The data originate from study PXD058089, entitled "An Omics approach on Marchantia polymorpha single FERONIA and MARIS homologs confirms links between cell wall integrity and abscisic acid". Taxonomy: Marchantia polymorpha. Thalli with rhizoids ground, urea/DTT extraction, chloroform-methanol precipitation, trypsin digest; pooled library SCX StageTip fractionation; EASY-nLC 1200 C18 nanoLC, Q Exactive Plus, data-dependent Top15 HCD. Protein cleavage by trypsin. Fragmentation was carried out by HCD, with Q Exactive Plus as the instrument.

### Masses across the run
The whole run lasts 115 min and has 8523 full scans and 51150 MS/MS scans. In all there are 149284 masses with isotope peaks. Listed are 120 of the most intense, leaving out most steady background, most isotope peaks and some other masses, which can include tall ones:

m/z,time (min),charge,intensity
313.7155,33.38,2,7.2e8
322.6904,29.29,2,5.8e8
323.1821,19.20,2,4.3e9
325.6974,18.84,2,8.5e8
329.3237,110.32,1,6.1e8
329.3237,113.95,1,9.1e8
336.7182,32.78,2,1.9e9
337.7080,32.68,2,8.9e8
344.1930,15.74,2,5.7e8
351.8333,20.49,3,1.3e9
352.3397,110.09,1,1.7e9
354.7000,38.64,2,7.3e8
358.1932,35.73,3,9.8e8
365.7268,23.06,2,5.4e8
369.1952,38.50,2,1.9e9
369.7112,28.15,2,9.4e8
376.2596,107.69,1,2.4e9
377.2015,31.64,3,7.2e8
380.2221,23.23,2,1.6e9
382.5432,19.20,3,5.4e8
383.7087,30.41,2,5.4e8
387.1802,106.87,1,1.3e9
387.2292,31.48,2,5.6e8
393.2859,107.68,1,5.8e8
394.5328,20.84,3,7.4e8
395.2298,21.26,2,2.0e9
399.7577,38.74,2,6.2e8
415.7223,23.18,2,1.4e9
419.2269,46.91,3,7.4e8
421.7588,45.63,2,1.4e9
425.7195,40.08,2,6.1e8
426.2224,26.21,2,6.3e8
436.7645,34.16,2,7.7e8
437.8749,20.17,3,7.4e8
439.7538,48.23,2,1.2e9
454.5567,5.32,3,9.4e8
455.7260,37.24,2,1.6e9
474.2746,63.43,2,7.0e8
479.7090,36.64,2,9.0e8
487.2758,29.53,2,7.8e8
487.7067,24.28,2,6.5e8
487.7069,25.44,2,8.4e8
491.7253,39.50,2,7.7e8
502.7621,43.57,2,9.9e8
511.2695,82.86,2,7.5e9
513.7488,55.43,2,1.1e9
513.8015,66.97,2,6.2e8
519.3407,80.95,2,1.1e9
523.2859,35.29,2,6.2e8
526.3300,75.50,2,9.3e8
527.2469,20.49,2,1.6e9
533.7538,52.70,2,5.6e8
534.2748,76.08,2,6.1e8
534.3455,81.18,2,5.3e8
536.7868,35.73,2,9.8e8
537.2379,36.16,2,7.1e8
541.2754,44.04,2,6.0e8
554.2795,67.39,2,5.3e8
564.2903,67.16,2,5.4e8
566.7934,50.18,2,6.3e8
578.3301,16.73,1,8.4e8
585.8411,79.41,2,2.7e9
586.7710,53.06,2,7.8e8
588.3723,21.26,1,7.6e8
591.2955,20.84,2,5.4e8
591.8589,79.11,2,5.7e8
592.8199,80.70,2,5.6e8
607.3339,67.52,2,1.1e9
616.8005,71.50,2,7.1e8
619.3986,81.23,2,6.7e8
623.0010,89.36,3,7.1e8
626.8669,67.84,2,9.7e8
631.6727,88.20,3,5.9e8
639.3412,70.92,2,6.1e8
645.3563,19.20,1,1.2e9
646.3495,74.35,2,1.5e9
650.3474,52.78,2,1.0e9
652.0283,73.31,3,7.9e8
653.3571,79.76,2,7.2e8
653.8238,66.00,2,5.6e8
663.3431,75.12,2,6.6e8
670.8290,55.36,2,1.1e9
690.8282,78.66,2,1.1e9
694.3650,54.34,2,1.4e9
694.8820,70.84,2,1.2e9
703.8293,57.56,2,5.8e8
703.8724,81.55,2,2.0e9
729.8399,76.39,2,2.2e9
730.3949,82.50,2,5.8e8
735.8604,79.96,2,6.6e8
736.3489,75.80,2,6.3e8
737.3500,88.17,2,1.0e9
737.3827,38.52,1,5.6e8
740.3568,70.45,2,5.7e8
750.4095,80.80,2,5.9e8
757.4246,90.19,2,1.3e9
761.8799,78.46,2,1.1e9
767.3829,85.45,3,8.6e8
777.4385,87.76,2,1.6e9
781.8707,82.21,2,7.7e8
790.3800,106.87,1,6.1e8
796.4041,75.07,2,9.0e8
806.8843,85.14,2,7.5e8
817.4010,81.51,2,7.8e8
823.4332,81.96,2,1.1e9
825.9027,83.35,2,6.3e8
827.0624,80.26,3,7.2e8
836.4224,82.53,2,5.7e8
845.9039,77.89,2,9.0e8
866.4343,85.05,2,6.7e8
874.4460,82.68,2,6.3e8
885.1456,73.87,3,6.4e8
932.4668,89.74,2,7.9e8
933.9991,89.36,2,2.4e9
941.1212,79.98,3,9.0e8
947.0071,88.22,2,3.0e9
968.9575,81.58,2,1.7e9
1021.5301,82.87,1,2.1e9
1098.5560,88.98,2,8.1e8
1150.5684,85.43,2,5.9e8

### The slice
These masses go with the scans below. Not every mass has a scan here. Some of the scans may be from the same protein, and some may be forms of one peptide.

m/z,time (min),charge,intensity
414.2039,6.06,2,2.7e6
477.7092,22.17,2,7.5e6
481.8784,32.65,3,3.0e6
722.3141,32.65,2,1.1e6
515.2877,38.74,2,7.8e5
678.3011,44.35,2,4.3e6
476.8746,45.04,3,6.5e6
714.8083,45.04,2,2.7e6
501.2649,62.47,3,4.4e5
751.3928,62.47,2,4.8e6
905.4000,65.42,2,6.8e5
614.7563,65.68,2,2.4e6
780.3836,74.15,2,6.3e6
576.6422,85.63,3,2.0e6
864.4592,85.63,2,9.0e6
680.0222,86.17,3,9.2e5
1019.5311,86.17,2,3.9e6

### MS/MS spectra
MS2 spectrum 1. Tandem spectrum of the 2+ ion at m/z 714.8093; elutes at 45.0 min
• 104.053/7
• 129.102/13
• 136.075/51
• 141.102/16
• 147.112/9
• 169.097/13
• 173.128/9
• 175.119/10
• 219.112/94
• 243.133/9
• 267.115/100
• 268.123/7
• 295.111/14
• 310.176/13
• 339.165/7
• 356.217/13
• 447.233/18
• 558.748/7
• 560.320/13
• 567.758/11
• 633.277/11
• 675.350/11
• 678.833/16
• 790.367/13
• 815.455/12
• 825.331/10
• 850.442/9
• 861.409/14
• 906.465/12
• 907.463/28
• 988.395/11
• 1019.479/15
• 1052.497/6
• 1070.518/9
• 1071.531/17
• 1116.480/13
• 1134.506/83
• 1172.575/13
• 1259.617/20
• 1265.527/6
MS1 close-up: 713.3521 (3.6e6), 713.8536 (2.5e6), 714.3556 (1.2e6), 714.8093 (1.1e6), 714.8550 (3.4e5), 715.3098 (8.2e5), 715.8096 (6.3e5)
Interpreted peaks:
147.112 y1 +K
310.176 y2 +Y
447.233 y3 +H
560.320 y4 +L
675.350 y5 +D
790.367 y6 +D
861.409 y7 +A
1019.479 y9 +GT
1134.506 y10 +N[Deamidated]
567.758 y10(2+)
1265.527 y11 +M
633.277 y11(2+)
295.111 b2 +YM
129.102 y1-H2O
1116.480 y10-H2O
558.748 y10-H2O(2+)
267.115 a2
104.053 immonium M
136.075 immonium Y
Hits:
1. YMN[Deamidated]GTADDLHYK: 0.99
Source protein: starch synthase (Mp_3g25350, A0AAF6B4N0)

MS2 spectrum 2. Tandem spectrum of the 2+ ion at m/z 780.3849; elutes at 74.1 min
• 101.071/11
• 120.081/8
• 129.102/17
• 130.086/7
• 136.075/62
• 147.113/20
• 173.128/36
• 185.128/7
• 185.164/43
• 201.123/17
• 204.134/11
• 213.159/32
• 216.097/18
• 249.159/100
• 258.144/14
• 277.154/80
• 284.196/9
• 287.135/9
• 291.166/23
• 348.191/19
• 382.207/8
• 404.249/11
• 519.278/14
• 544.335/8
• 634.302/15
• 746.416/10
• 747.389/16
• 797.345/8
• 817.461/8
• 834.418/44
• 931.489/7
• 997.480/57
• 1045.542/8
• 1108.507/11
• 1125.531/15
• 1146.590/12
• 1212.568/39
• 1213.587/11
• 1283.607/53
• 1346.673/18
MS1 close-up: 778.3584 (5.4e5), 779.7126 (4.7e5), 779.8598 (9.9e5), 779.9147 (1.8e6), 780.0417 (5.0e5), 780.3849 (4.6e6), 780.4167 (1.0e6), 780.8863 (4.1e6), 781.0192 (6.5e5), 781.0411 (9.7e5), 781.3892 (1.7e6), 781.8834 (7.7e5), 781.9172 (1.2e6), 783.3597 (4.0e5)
Interpreted peaks:
147.113 y1 +K
204.134 y2 +G
291.166 y3 +S
404.249 y4 +I
519.278 y5 +D
634.302 y6 +D
747.389 y7 +L
834.418 y8 +S
997.480 y9 +Y
1125.531 y10 +Q
1212.568 y11 +S
1283.607 y12 +A
277.154 b2 +YL
348.191 b3 +A
129.102 y1-H2O
130.086 y1-NH3
1108.507 y10-NH3
249.159 a2
173.128 int(SL-CO)
185.128 int(LA)
201.123 int(SL)
216.097 int(SQ)
258.144 int(ISG)
287.135 int(ASQ)
101.071 immonium Q
136.075 immonium Y
Hits:
1. YLASQYSLDDISGK: 0.99
Source protein: starch synthase (Mp_3g25350, A0AAF6B4N0)

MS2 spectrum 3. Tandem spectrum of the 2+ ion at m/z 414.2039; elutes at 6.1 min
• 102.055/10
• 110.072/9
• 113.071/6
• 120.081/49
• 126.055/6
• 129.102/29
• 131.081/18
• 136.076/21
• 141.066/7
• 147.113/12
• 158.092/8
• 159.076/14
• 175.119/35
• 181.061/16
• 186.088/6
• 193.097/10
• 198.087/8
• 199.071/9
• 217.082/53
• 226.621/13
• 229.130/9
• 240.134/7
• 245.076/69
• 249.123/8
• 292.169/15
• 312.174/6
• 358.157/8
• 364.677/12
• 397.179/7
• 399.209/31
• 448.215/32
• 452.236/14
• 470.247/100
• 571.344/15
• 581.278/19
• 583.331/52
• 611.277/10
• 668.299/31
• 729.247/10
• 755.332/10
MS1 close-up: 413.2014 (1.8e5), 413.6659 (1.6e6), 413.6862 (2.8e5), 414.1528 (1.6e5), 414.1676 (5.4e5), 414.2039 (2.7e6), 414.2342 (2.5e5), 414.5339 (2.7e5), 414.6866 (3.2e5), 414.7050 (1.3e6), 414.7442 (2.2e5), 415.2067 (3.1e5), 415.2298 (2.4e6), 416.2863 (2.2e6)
Interpreted peaks:
175.119 y1 +R
312.174 y2 +H
399.209 y3 +S
470.247 y4 +A
583.331 y5 +I
292.169 y5(2+)
245.076 b2 +DE
358.157 b3 +I
158.092 y1-NH3
452.236 y4-H2O
226.621 y4-H2O(2+)
217.082 a2
102.055 immonium E
110.072 immonium H
Hits:
1. DEIASHR: 0.99
Source protein: Uncharacterized protein (AXG93_872s1200, A0A176VLG2)
Likely also present: ASGYGSER (2+), giving b2 159.076, y4 448.215, y5 611.277, y6 668.299, y7 755.332

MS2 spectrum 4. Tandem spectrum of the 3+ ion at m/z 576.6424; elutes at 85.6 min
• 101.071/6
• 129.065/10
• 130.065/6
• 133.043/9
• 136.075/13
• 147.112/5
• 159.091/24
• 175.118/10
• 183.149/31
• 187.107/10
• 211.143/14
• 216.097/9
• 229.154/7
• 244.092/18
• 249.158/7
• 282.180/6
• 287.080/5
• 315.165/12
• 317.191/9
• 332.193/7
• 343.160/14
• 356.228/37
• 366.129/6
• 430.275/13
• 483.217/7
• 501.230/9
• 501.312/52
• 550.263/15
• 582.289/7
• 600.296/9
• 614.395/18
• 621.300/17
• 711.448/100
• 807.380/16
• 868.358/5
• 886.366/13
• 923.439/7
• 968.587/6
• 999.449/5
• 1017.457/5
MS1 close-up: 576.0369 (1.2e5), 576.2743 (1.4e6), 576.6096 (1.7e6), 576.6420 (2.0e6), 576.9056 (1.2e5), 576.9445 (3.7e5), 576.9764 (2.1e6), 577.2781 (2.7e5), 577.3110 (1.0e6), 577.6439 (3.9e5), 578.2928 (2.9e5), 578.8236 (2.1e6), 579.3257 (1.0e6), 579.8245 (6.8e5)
Interpreted peaks:
175.118 y1 +R
317.191 y3 +AA
430.275 y4 +L
501.312 y5 +A
614.395 y6 +I
711.448 y7 +P
356.228 y7(2+)
968.587 y10 +GSL
216.097 b3 +TGG
501.230 b6 +LGD
600.296 b7 +V
1017.457 b11
483.217 b6-H2O
582.289 b7-H2O
886.366 b10-H2O
999.449 b11-H2O
183.149 int(LP-CO)
211.143 int(LP)
282.180 int(PIA)
133.043 immonium C(cam)
Hits:
1. TGGLGDVC[Carbamidomethyl]GSLPIALAAR: 0.99
Source protein: starch synthase (Mp_3g25350, A0AAF6B4N0)
Likely also present: GADVIYSDVWASMGQK (3+), giving b2 129.065, y1 147.112, b3 244.092, y3 332.193, b4 343.160, y5 550.263, y6 621.300, y7 807.380

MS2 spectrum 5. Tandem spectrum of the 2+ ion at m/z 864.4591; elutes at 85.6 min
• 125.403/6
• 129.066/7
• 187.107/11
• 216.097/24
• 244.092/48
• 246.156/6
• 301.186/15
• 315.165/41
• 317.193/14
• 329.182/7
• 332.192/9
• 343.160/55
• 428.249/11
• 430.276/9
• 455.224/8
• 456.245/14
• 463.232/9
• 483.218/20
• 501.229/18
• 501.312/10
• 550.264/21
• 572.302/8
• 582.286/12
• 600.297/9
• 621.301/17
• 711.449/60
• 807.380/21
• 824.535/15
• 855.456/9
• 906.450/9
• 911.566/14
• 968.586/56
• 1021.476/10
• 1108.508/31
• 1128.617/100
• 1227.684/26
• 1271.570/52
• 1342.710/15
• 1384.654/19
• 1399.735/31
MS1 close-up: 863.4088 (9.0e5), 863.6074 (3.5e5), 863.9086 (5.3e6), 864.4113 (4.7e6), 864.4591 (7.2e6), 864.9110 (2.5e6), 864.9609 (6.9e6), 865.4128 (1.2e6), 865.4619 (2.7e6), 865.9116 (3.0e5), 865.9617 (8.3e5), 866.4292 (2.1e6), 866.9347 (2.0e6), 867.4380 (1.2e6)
The same neutral mass as scan 4, in a different charge state and at about the same time. Recurring here: that scan's b3, b6, b7, y3, y4, y5, y7 and y10.
Interpreted peaks:
246.156 y2 +AR
317.193 y3 +A
430.276 y4 +L
501.312 y5 +A
711.449 y7 +PI
824.535 y8 +L
911.566 y9 +S
968.586 y10 +G
1128.617 y11 +C[Carbamidomethyl]
1227.684 y12 +V
1342.710 y13 +D
1399.735 y14 +G
216.097 b3 +TGG
329.182 b4 +L
501.229 b6 +GD
600.297 b7 +V
483.218 b6-H2O
582.286 b7-H2O
301.186 a4
572.302 a7
855.456 parent-H2O(2+)
Hits:
1. TGGLGDVC[Carbamidomethyl]GSLPIALAAR: 0.99
Source protein: starch synthase (Mp_3g25350, A0AAF6B4N0)
Likely also present: GADVIYSDVWASMGQK (2+), giving b2 129.066, b3 244.092, y3 332.192, b4 343.160, b5 456.245, y4 463.232, y5 550.264, y6 621.301, y7 807.380, y8 906.450, y9 1021.476, y10 1108.508, y11 1271.570, y12 1384.654

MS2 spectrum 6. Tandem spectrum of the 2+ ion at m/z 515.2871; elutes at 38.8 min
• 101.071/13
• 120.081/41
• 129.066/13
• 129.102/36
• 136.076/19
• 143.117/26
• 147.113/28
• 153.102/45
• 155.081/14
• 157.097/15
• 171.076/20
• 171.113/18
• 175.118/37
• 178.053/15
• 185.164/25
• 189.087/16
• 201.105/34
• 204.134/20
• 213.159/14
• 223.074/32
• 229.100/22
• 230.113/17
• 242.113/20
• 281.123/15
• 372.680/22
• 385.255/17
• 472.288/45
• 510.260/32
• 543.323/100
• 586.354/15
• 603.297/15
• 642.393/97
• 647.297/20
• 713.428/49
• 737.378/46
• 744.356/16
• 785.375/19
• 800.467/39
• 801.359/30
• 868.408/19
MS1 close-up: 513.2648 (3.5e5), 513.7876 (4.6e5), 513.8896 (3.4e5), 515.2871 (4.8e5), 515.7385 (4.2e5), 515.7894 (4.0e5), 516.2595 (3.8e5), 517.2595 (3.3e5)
Interpreted peaks:
175.118 y1 +R
385.255 y3 +PL
472.288 y4 +S
543.323 y5 +A
642.393 y6 +V
713.428 y7 +A
800.467 y8 +S
129.066 b2 +GA
230.113 b3 +T
101.071 a2
Hits:
1. GATSAVASPLR: 0.99
Source protein: starch synthase (Mp_3g25350, A0AAF6B4N0)

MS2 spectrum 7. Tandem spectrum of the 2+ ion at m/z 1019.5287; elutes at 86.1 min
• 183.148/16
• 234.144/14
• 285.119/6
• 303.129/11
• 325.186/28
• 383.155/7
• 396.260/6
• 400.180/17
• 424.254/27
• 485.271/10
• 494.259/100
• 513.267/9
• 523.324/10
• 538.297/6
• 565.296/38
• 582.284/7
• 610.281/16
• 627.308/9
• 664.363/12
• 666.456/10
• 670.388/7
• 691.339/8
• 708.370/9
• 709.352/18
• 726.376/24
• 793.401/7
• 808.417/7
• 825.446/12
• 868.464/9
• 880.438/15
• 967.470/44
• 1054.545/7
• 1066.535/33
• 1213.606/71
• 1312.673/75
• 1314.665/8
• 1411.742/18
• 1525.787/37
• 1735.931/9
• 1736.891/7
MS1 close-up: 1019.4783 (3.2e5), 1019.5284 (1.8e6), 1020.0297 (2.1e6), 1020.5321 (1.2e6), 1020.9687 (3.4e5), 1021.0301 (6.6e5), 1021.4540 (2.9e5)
Interpreted peaks:
234.144 y2 +SK
494.259 y4 +PY
565.296 y5 +A
664.363 y6 +V
793.401 y7 +E
880.438 y8 +S
967.470 y9 +S
1066.535 y10 +V
1213.606 y11 +F
1312.673 y12 +V
1411.742 y13 +V
1525.787 y14 +N
1735.931 y16 +PI
868.464 y16(2+)
303.129 b3 +TSN
400.180 b4 +P
513.267 b5 +I
627.308 b6 +N
726.376 b7 +V
825.446 b8 +V
285.119 b3-H2O
383.155 b4-NH3
610.281 b6-NH3
708.370 b7-H2O
709.352 b7-NH3
808.417 b8-NH3
1054.545 b10-NH3
485.271 a5
325.186 int(NPI)
424.254 int(PINV)
523.324 int(PINVV)
670.388 int(PINVVF)
Hits:
1. TSNPINVVFVSSEVAPYSK: 0.99
Source protein: starch synthase (Mp_3g25350, A0AAF6B4N0)

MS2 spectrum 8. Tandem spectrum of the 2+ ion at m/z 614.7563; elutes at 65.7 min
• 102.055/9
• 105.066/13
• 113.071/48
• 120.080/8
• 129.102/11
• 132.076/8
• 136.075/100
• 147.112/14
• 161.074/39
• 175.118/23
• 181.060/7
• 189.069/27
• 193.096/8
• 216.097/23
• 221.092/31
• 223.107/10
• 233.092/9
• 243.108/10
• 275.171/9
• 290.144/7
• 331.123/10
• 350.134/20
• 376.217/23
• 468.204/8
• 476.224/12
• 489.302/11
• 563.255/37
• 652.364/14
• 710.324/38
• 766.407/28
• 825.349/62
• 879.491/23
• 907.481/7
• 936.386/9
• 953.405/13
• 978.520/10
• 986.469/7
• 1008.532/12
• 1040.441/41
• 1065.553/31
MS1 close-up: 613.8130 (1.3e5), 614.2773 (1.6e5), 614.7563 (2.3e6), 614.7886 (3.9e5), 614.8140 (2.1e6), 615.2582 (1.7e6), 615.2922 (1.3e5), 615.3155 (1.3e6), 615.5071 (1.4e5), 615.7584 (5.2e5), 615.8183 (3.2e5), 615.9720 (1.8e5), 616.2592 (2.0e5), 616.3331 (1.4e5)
Interpreted peaks:
175.118 y1 +R
290.144 y2 +D
476.224 y3 +W
563.255 y4 +S
710.324 y5 +F
825.349 y6 +D
953.405 y7 +Q
1040.441 y8 +S
189.069 b2 +GM
936.386 y7-NH3
468.204 y7-H2O(2+)
161.074 a2
331.123 int(SQD)
120.080 immonium F
Hits:
1. GMSQDFSWDR: 0.99
Source protein: starch synthase (Mp_3g25350, A0AAF6B4N0)
Likely also present: YGELNYITGAK (2+), giving y1 147.112, b2 221.092, y3 275.171, b3 350.134, y4 376.217, y5 489.302, y6 652.364, y7 766.407, y8 879.491, y9 1008.532, y10 1065.553

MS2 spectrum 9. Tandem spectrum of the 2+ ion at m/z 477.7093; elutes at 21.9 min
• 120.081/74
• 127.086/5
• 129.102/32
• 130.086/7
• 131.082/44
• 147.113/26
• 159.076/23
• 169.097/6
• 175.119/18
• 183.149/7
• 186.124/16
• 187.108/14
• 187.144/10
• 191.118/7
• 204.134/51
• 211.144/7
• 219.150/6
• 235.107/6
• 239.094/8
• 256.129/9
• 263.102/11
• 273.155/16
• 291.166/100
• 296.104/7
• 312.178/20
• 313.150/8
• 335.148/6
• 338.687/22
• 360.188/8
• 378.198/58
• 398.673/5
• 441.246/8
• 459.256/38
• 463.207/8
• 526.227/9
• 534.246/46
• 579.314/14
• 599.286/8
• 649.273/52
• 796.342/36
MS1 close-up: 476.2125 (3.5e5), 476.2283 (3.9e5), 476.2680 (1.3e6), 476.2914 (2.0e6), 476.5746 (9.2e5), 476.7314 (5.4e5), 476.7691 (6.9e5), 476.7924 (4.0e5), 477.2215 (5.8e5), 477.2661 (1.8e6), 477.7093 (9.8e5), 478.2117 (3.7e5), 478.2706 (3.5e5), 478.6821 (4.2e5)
Interpreted peaks:
175.119 y1 +R
335.148 y2 +C[Carbamidomethyl]
463.207 y3 +Q
534.246 y4 +A
649.273 y5 +D
796.342 y6 +F
398.673 y6(2+)
159.076 b2 +SA
131.082 a2
120.081 immonium F
Hits:
1. SAFDAQC[Carbamidomethyl]R: 0.99
Source protein: starch synthase (Mp_3g25350, A0AAF6B4N0)

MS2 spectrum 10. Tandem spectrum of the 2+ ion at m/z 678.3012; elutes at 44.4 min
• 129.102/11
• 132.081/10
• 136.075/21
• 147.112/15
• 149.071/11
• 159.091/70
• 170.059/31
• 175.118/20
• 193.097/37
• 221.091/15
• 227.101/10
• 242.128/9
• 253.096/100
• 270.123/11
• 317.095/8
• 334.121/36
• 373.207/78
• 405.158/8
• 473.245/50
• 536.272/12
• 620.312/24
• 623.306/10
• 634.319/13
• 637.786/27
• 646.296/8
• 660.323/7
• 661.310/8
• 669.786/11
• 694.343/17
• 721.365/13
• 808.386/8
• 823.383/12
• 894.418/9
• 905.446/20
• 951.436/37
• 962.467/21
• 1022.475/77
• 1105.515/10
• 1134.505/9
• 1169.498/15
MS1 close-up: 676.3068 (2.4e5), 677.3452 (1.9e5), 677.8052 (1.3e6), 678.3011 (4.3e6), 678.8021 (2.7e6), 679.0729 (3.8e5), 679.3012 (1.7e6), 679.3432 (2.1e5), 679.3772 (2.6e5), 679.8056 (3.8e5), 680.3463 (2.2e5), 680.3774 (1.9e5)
Interpreted peaks:
147.112 y1 +K
373.207 y3 +PE
536.272 y4 +Y
623.306 y5 +S
694.343 y6 +A
823.383 y7 +E
894.418 y8 +A
951.436 y9 +G
1022.475 y10 +A
1169.498 y11 +M[Oxidation]
334.121 b2 +WM[Oxidation]
405.158 b3 +A
129.102 y1-H2O
1105.515 y11-CH4SO
270.123 b2-CH4SO
646.296 parent-CH4SO(2+)
669.786 parent-NH3(2+)
227.101 int(PE)
136.075 immonium Y
159.091 immonium W
Hits:
1. WM[Oxidation]AGAEASYPEK: 0.99
Source protein: starch synthase (Mp_3g25350, A0AAF6B4N0)

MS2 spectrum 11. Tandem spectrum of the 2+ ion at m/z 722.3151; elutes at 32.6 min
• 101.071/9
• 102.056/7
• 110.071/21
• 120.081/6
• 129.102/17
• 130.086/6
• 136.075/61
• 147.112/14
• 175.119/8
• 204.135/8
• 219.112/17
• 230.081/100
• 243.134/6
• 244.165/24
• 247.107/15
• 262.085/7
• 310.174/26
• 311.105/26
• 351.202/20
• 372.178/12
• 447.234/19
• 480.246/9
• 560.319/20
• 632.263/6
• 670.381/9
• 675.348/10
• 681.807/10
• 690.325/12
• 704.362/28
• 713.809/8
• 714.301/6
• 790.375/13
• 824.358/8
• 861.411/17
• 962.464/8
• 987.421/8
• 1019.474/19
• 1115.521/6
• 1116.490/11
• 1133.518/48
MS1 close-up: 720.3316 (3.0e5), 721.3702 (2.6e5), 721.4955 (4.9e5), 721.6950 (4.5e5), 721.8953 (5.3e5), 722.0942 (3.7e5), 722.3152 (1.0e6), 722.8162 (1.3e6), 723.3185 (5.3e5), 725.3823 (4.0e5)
Against scan 1, the neutral mass is about 15.01 Da heavier. Recurring here: that scan's y1, y2, y3, y4, y5, y6, y7 and y9.
Interpreted peaks:
147.112 y1 +K
310.174 y2 +Y
447.234 y3 +H
560.319 y4 +L
675.348 y5 +D
790.375 y6 +D
861.411 y7 +A
962.464 y8 +T
1019.474 y9 +G
1133.518 y10 +N
311.105 b2 +YM[Oxidation]
129.102 y1-H2O
130.086 y1-NH3
1115.521 y10-H2O
1116.490 y10-NH3
632.263 y11-NH3(2+)
247.107 b2-CH4SO
713.809 parent-NH3(2+)
262.085 int(M[Oxidation]N)
110.071 immonium H
136.075 immonium Y
Hits:
1. YM[Oxidation]NGTADDLHYK: 0.99
Source protein: starch synthase (Mp_3g25350, A0AAF6B4N0)

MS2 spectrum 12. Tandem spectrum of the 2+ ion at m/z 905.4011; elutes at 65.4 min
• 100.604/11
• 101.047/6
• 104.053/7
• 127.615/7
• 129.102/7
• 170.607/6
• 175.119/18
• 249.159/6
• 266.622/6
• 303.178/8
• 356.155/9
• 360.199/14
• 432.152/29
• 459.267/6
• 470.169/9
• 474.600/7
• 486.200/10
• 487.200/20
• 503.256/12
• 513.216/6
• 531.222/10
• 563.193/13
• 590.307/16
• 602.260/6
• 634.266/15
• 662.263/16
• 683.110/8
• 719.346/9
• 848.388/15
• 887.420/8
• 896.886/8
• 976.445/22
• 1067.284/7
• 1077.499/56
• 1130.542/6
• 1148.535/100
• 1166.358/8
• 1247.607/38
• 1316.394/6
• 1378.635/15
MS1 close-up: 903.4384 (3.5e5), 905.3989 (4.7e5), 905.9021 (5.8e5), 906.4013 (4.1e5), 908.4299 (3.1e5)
Interpreted peaks:
175.119 y1 +R
360.199 y3 +NA
459.267 y4 +V
590.307 y5 +M
719.346 y6 +E
848.388 y7 +E
976.445 y8 +Q
1077.499 y9 +T
1148.535 y10 +A
1247.607 y11 +V
1378.635 y12 +M
432.152 b5
563.193 b6 +M
662.263 b7 +V
634.266 a7
896.886 parent-NH3(2+)
104.053 immonium M
Hits:
1. MGGGEMVATQEEMVNAR: 0.99
Source protein: NADH dehydrogenase [ubiquinone] 1 beta subcomplex subunit 7 (AXG93_4908s1070, A0A176WAA1)

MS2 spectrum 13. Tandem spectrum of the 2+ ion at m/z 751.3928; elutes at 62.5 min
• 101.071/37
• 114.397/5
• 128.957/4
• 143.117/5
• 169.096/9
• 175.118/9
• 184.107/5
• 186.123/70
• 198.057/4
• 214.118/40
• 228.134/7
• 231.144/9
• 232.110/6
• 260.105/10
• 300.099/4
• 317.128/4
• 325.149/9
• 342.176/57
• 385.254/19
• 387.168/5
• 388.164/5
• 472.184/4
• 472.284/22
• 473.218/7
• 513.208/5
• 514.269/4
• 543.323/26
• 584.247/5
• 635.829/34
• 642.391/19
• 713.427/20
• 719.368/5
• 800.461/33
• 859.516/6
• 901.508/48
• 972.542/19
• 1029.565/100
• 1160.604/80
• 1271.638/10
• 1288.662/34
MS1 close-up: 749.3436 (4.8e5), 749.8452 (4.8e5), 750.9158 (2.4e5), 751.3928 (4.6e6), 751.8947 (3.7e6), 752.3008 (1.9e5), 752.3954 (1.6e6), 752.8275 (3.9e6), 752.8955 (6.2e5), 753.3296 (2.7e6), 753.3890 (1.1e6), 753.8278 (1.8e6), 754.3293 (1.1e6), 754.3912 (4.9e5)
Compared with scan 6, the neutral mass is about 472.21 Da heavier. Recurring here: that scan's y1, y3, y4, y5, y6, y7 and y8.
Interpreted peaks:
175.118 y1 +R
385.254 y3 +PL
472.284 y4 +S
543.323 y5 +A
642.391 y6 +V
713.427 y7 +A
800.461 y8 +S
901.508 y9 +T
972.542 y10 +A
1029.565 y11 +G
1160.604 y12 +M
1288.662 y13 +Q
214.118 b2 +NV
342.176 b3 +Q
473.218 b4 +M
1271.638 y13-NH3
635.829 y13-H2O(2+)
325.149 b3-NH3
513.208 b5-NH3
584.247 b6-NH3
186.123 a2
228.134 int(VQ)
232.110 int(QM-CO)
260.105 int(QM)
317.128 int(QMG)
388.164 int(QMGA)
101.071 immonium Q
Hits:
1. NVQMGATSAVASPLR: 0.99
Source protein: starch synthase (Mp_3g25350, A0AAF6B4N0)

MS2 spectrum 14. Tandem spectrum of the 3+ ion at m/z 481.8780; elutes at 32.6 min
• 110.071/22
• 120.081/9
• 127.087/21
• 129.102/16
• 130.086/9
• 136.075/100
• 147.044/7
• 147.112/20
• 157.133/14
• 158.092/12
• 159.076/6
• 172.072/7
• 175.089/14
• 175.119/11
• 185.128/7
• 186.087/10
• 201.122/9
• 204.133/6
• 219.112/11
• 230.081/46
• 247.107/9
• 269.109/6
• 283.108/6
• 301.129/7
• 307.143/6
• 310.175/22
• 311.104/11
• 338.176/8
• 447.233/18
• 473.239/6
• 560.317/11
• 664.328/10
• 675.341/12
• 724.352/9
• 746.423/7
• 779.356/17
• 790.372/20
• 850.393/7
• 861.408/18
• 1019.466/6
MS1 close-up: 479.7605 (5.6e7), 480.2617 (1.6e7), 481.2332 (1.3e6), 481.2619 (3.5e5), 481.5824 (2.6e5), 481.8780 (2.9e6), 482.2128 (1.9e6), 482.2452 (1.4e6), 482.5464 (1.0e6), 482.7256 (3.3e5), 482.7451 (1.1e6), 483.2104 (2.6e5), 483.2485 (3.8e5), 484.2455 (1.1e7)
Same neutral mass as scan 11, in a different charge state and at about the same time. Recurring here: that scan's y1, y2, y3, y4, y5, y6, y7 and y9.
Interpreted peaks:
147.112 y1 +K
310.175 y2 +Y
447.233 y3 +H
560.317 y4 +L
675.341 y5 +D
338.176 y5(2+)
790.372 y6 +D
861.408 y7 +A
1019.466 y9 +GT
311.104 b2 +YM[Oxidation]
129.102 y1-H2O
130.086 y1-NH3
247.107 b2-CH4SO
283.108 a2
159.076 int(GT)
172.072 int(NG)
301.129 int(HY)
110.071 immonium H
136.075 immonium Y
Hits:
1. YM[Oxidation]NGTADDLHYK: 0.99
Source protein: starch synthase (Mp_3g25350, A0AAF6B4N0)

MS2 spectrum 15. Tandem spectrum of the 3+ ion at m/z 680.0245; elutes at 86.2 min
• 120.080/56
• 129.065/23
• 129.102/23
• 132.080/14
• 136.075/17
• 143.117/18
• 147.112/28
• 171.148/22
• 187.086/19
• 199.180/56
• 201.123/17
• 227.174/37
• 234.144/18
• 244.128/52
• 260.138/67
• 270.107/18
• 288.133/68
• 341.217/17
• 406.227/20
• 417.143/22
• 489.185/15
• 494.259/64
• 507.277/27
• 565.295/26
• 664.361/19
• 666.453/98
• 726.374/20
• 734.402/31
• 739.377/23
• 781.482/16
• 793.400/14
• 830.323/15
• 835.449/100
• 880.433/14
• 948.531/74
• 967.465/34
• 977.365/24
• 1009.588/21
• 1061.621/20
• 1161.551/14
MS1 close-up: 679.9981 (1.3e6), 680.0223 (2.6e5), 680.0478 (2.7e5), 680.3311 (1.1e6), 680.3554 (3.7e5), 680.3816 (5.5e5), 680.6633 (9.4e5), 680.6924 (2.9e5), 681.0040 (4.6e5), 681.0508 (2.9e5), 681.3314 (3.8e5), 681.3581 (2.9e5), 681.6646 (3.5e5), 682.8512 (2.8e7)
The same neutral mass as scan 7, at another charge and at about the same time. Shared peaks include scan 7's b7, y2, y4, y5, y6, y7, y8 and y9.
Interpreted peaks:
147.112 y1 +K
234.144 y2 +S
494.259 y4 +PY
565.295 y5 +A
664.361 y6 +V
793.400 y7 +E
880.433 y8 +S
967.465 y9 +S
726.374 b7
129.102 y1-H2O
120.080 immonium F
136.075 immonium Y
Hits:
1. TSNPINVVFVSSEVAPYSK: 0.99
Source protein: starch synthase (Mp_3g25350, A0AAF6B4N0)
Likely also present: TWADSPGDM[Oxidation]ILTNLTTGTK (3+), giving b2 288.133, y4 406.227, y5 507.277, y7 734.402, b8 830.323, y8 835.449, y9 948.531, b9 977.365, y10 1061.621

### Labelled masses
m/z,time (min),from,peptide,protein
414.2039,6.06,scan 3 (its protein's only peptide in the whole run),DEIASHR,Uncharacterized protein (A0A176VLG2) (rests on one peptide)
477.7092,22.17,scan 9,SAFDAQC[Carbamidomethyl]R,starch synthase (A0AAF6B4N0)
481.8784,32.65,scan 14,YM[Oxidation]NGTADDLHYK,starch synthase (A0AAF6B4N0)
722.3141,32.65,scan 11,YM[Oxidation]NGTADDLHYK,starch synthase (A0AAF6B4N0)
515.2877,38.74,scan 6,GATSAVASPLR,starch synthase (A0AAF6B4N0)
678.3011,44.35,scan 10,WM[Oxidation]AGAEASYPEK,starch synthase (A0AAF6B4N0)
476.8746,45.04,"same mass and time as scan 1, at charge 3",YMN[Deamidated]GTADDLHYK,starch synthase (A0AAF6B4N0)
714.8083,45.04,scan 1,YMN[Deamidated]GTADDLHYK,starch synthase (A0AAF6B4N0)
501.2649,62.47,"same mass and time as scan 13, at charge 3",NVQMGATSAVASPLR,starch synthase (A0AAF6B4N0)
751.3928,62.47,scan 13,NVQMGATSAVASPLR,starch synthase (A0AAF6B4N0)
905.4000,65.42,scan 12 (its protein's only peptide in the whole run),MGGGEMVATQEEMVNAR,NADH dehydrogenase [ubiquinone] 1 beta subcomplex subunit 7 (A0A176WAA1) (rests on one peptide)
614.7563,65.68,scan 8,GMSQDFSWDR,starch synthase (A0AAF6B4N0)
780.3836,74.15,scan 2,YLASQYSLDDISGK,starch synthase (A0AAF6B4N0)
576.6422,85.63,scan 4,TGGLGDVC[Carbamidomethyl]GSLPIALAAR,starch synthase (A0AAF6B4N0)
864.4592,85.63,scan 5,TGGLGDVC[Carbamidomethyl]GSLPIALAAR,starch synthase (A0AAF6B4N0)
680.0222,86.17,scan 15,TSNPINVVFVSSEVAPYSK,starch synthase (A0AAF6B4N0)
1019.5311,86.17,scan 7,TSNPINVVFVSSEVAPYSK,starch synthase (A0AAF6B4N0)

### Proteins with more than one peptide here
- Scans 1, 2, 4, 5, 6, 7, 8, 9, 10, 11, 13, 14 and 15: 9 peptides of starch synthase (Mp_3g25350, A0AAF6B4N0). These scans cover residues 116-130, 162-198, 209-228, 450-463, 527-538 and 647-656 of its 675 residues.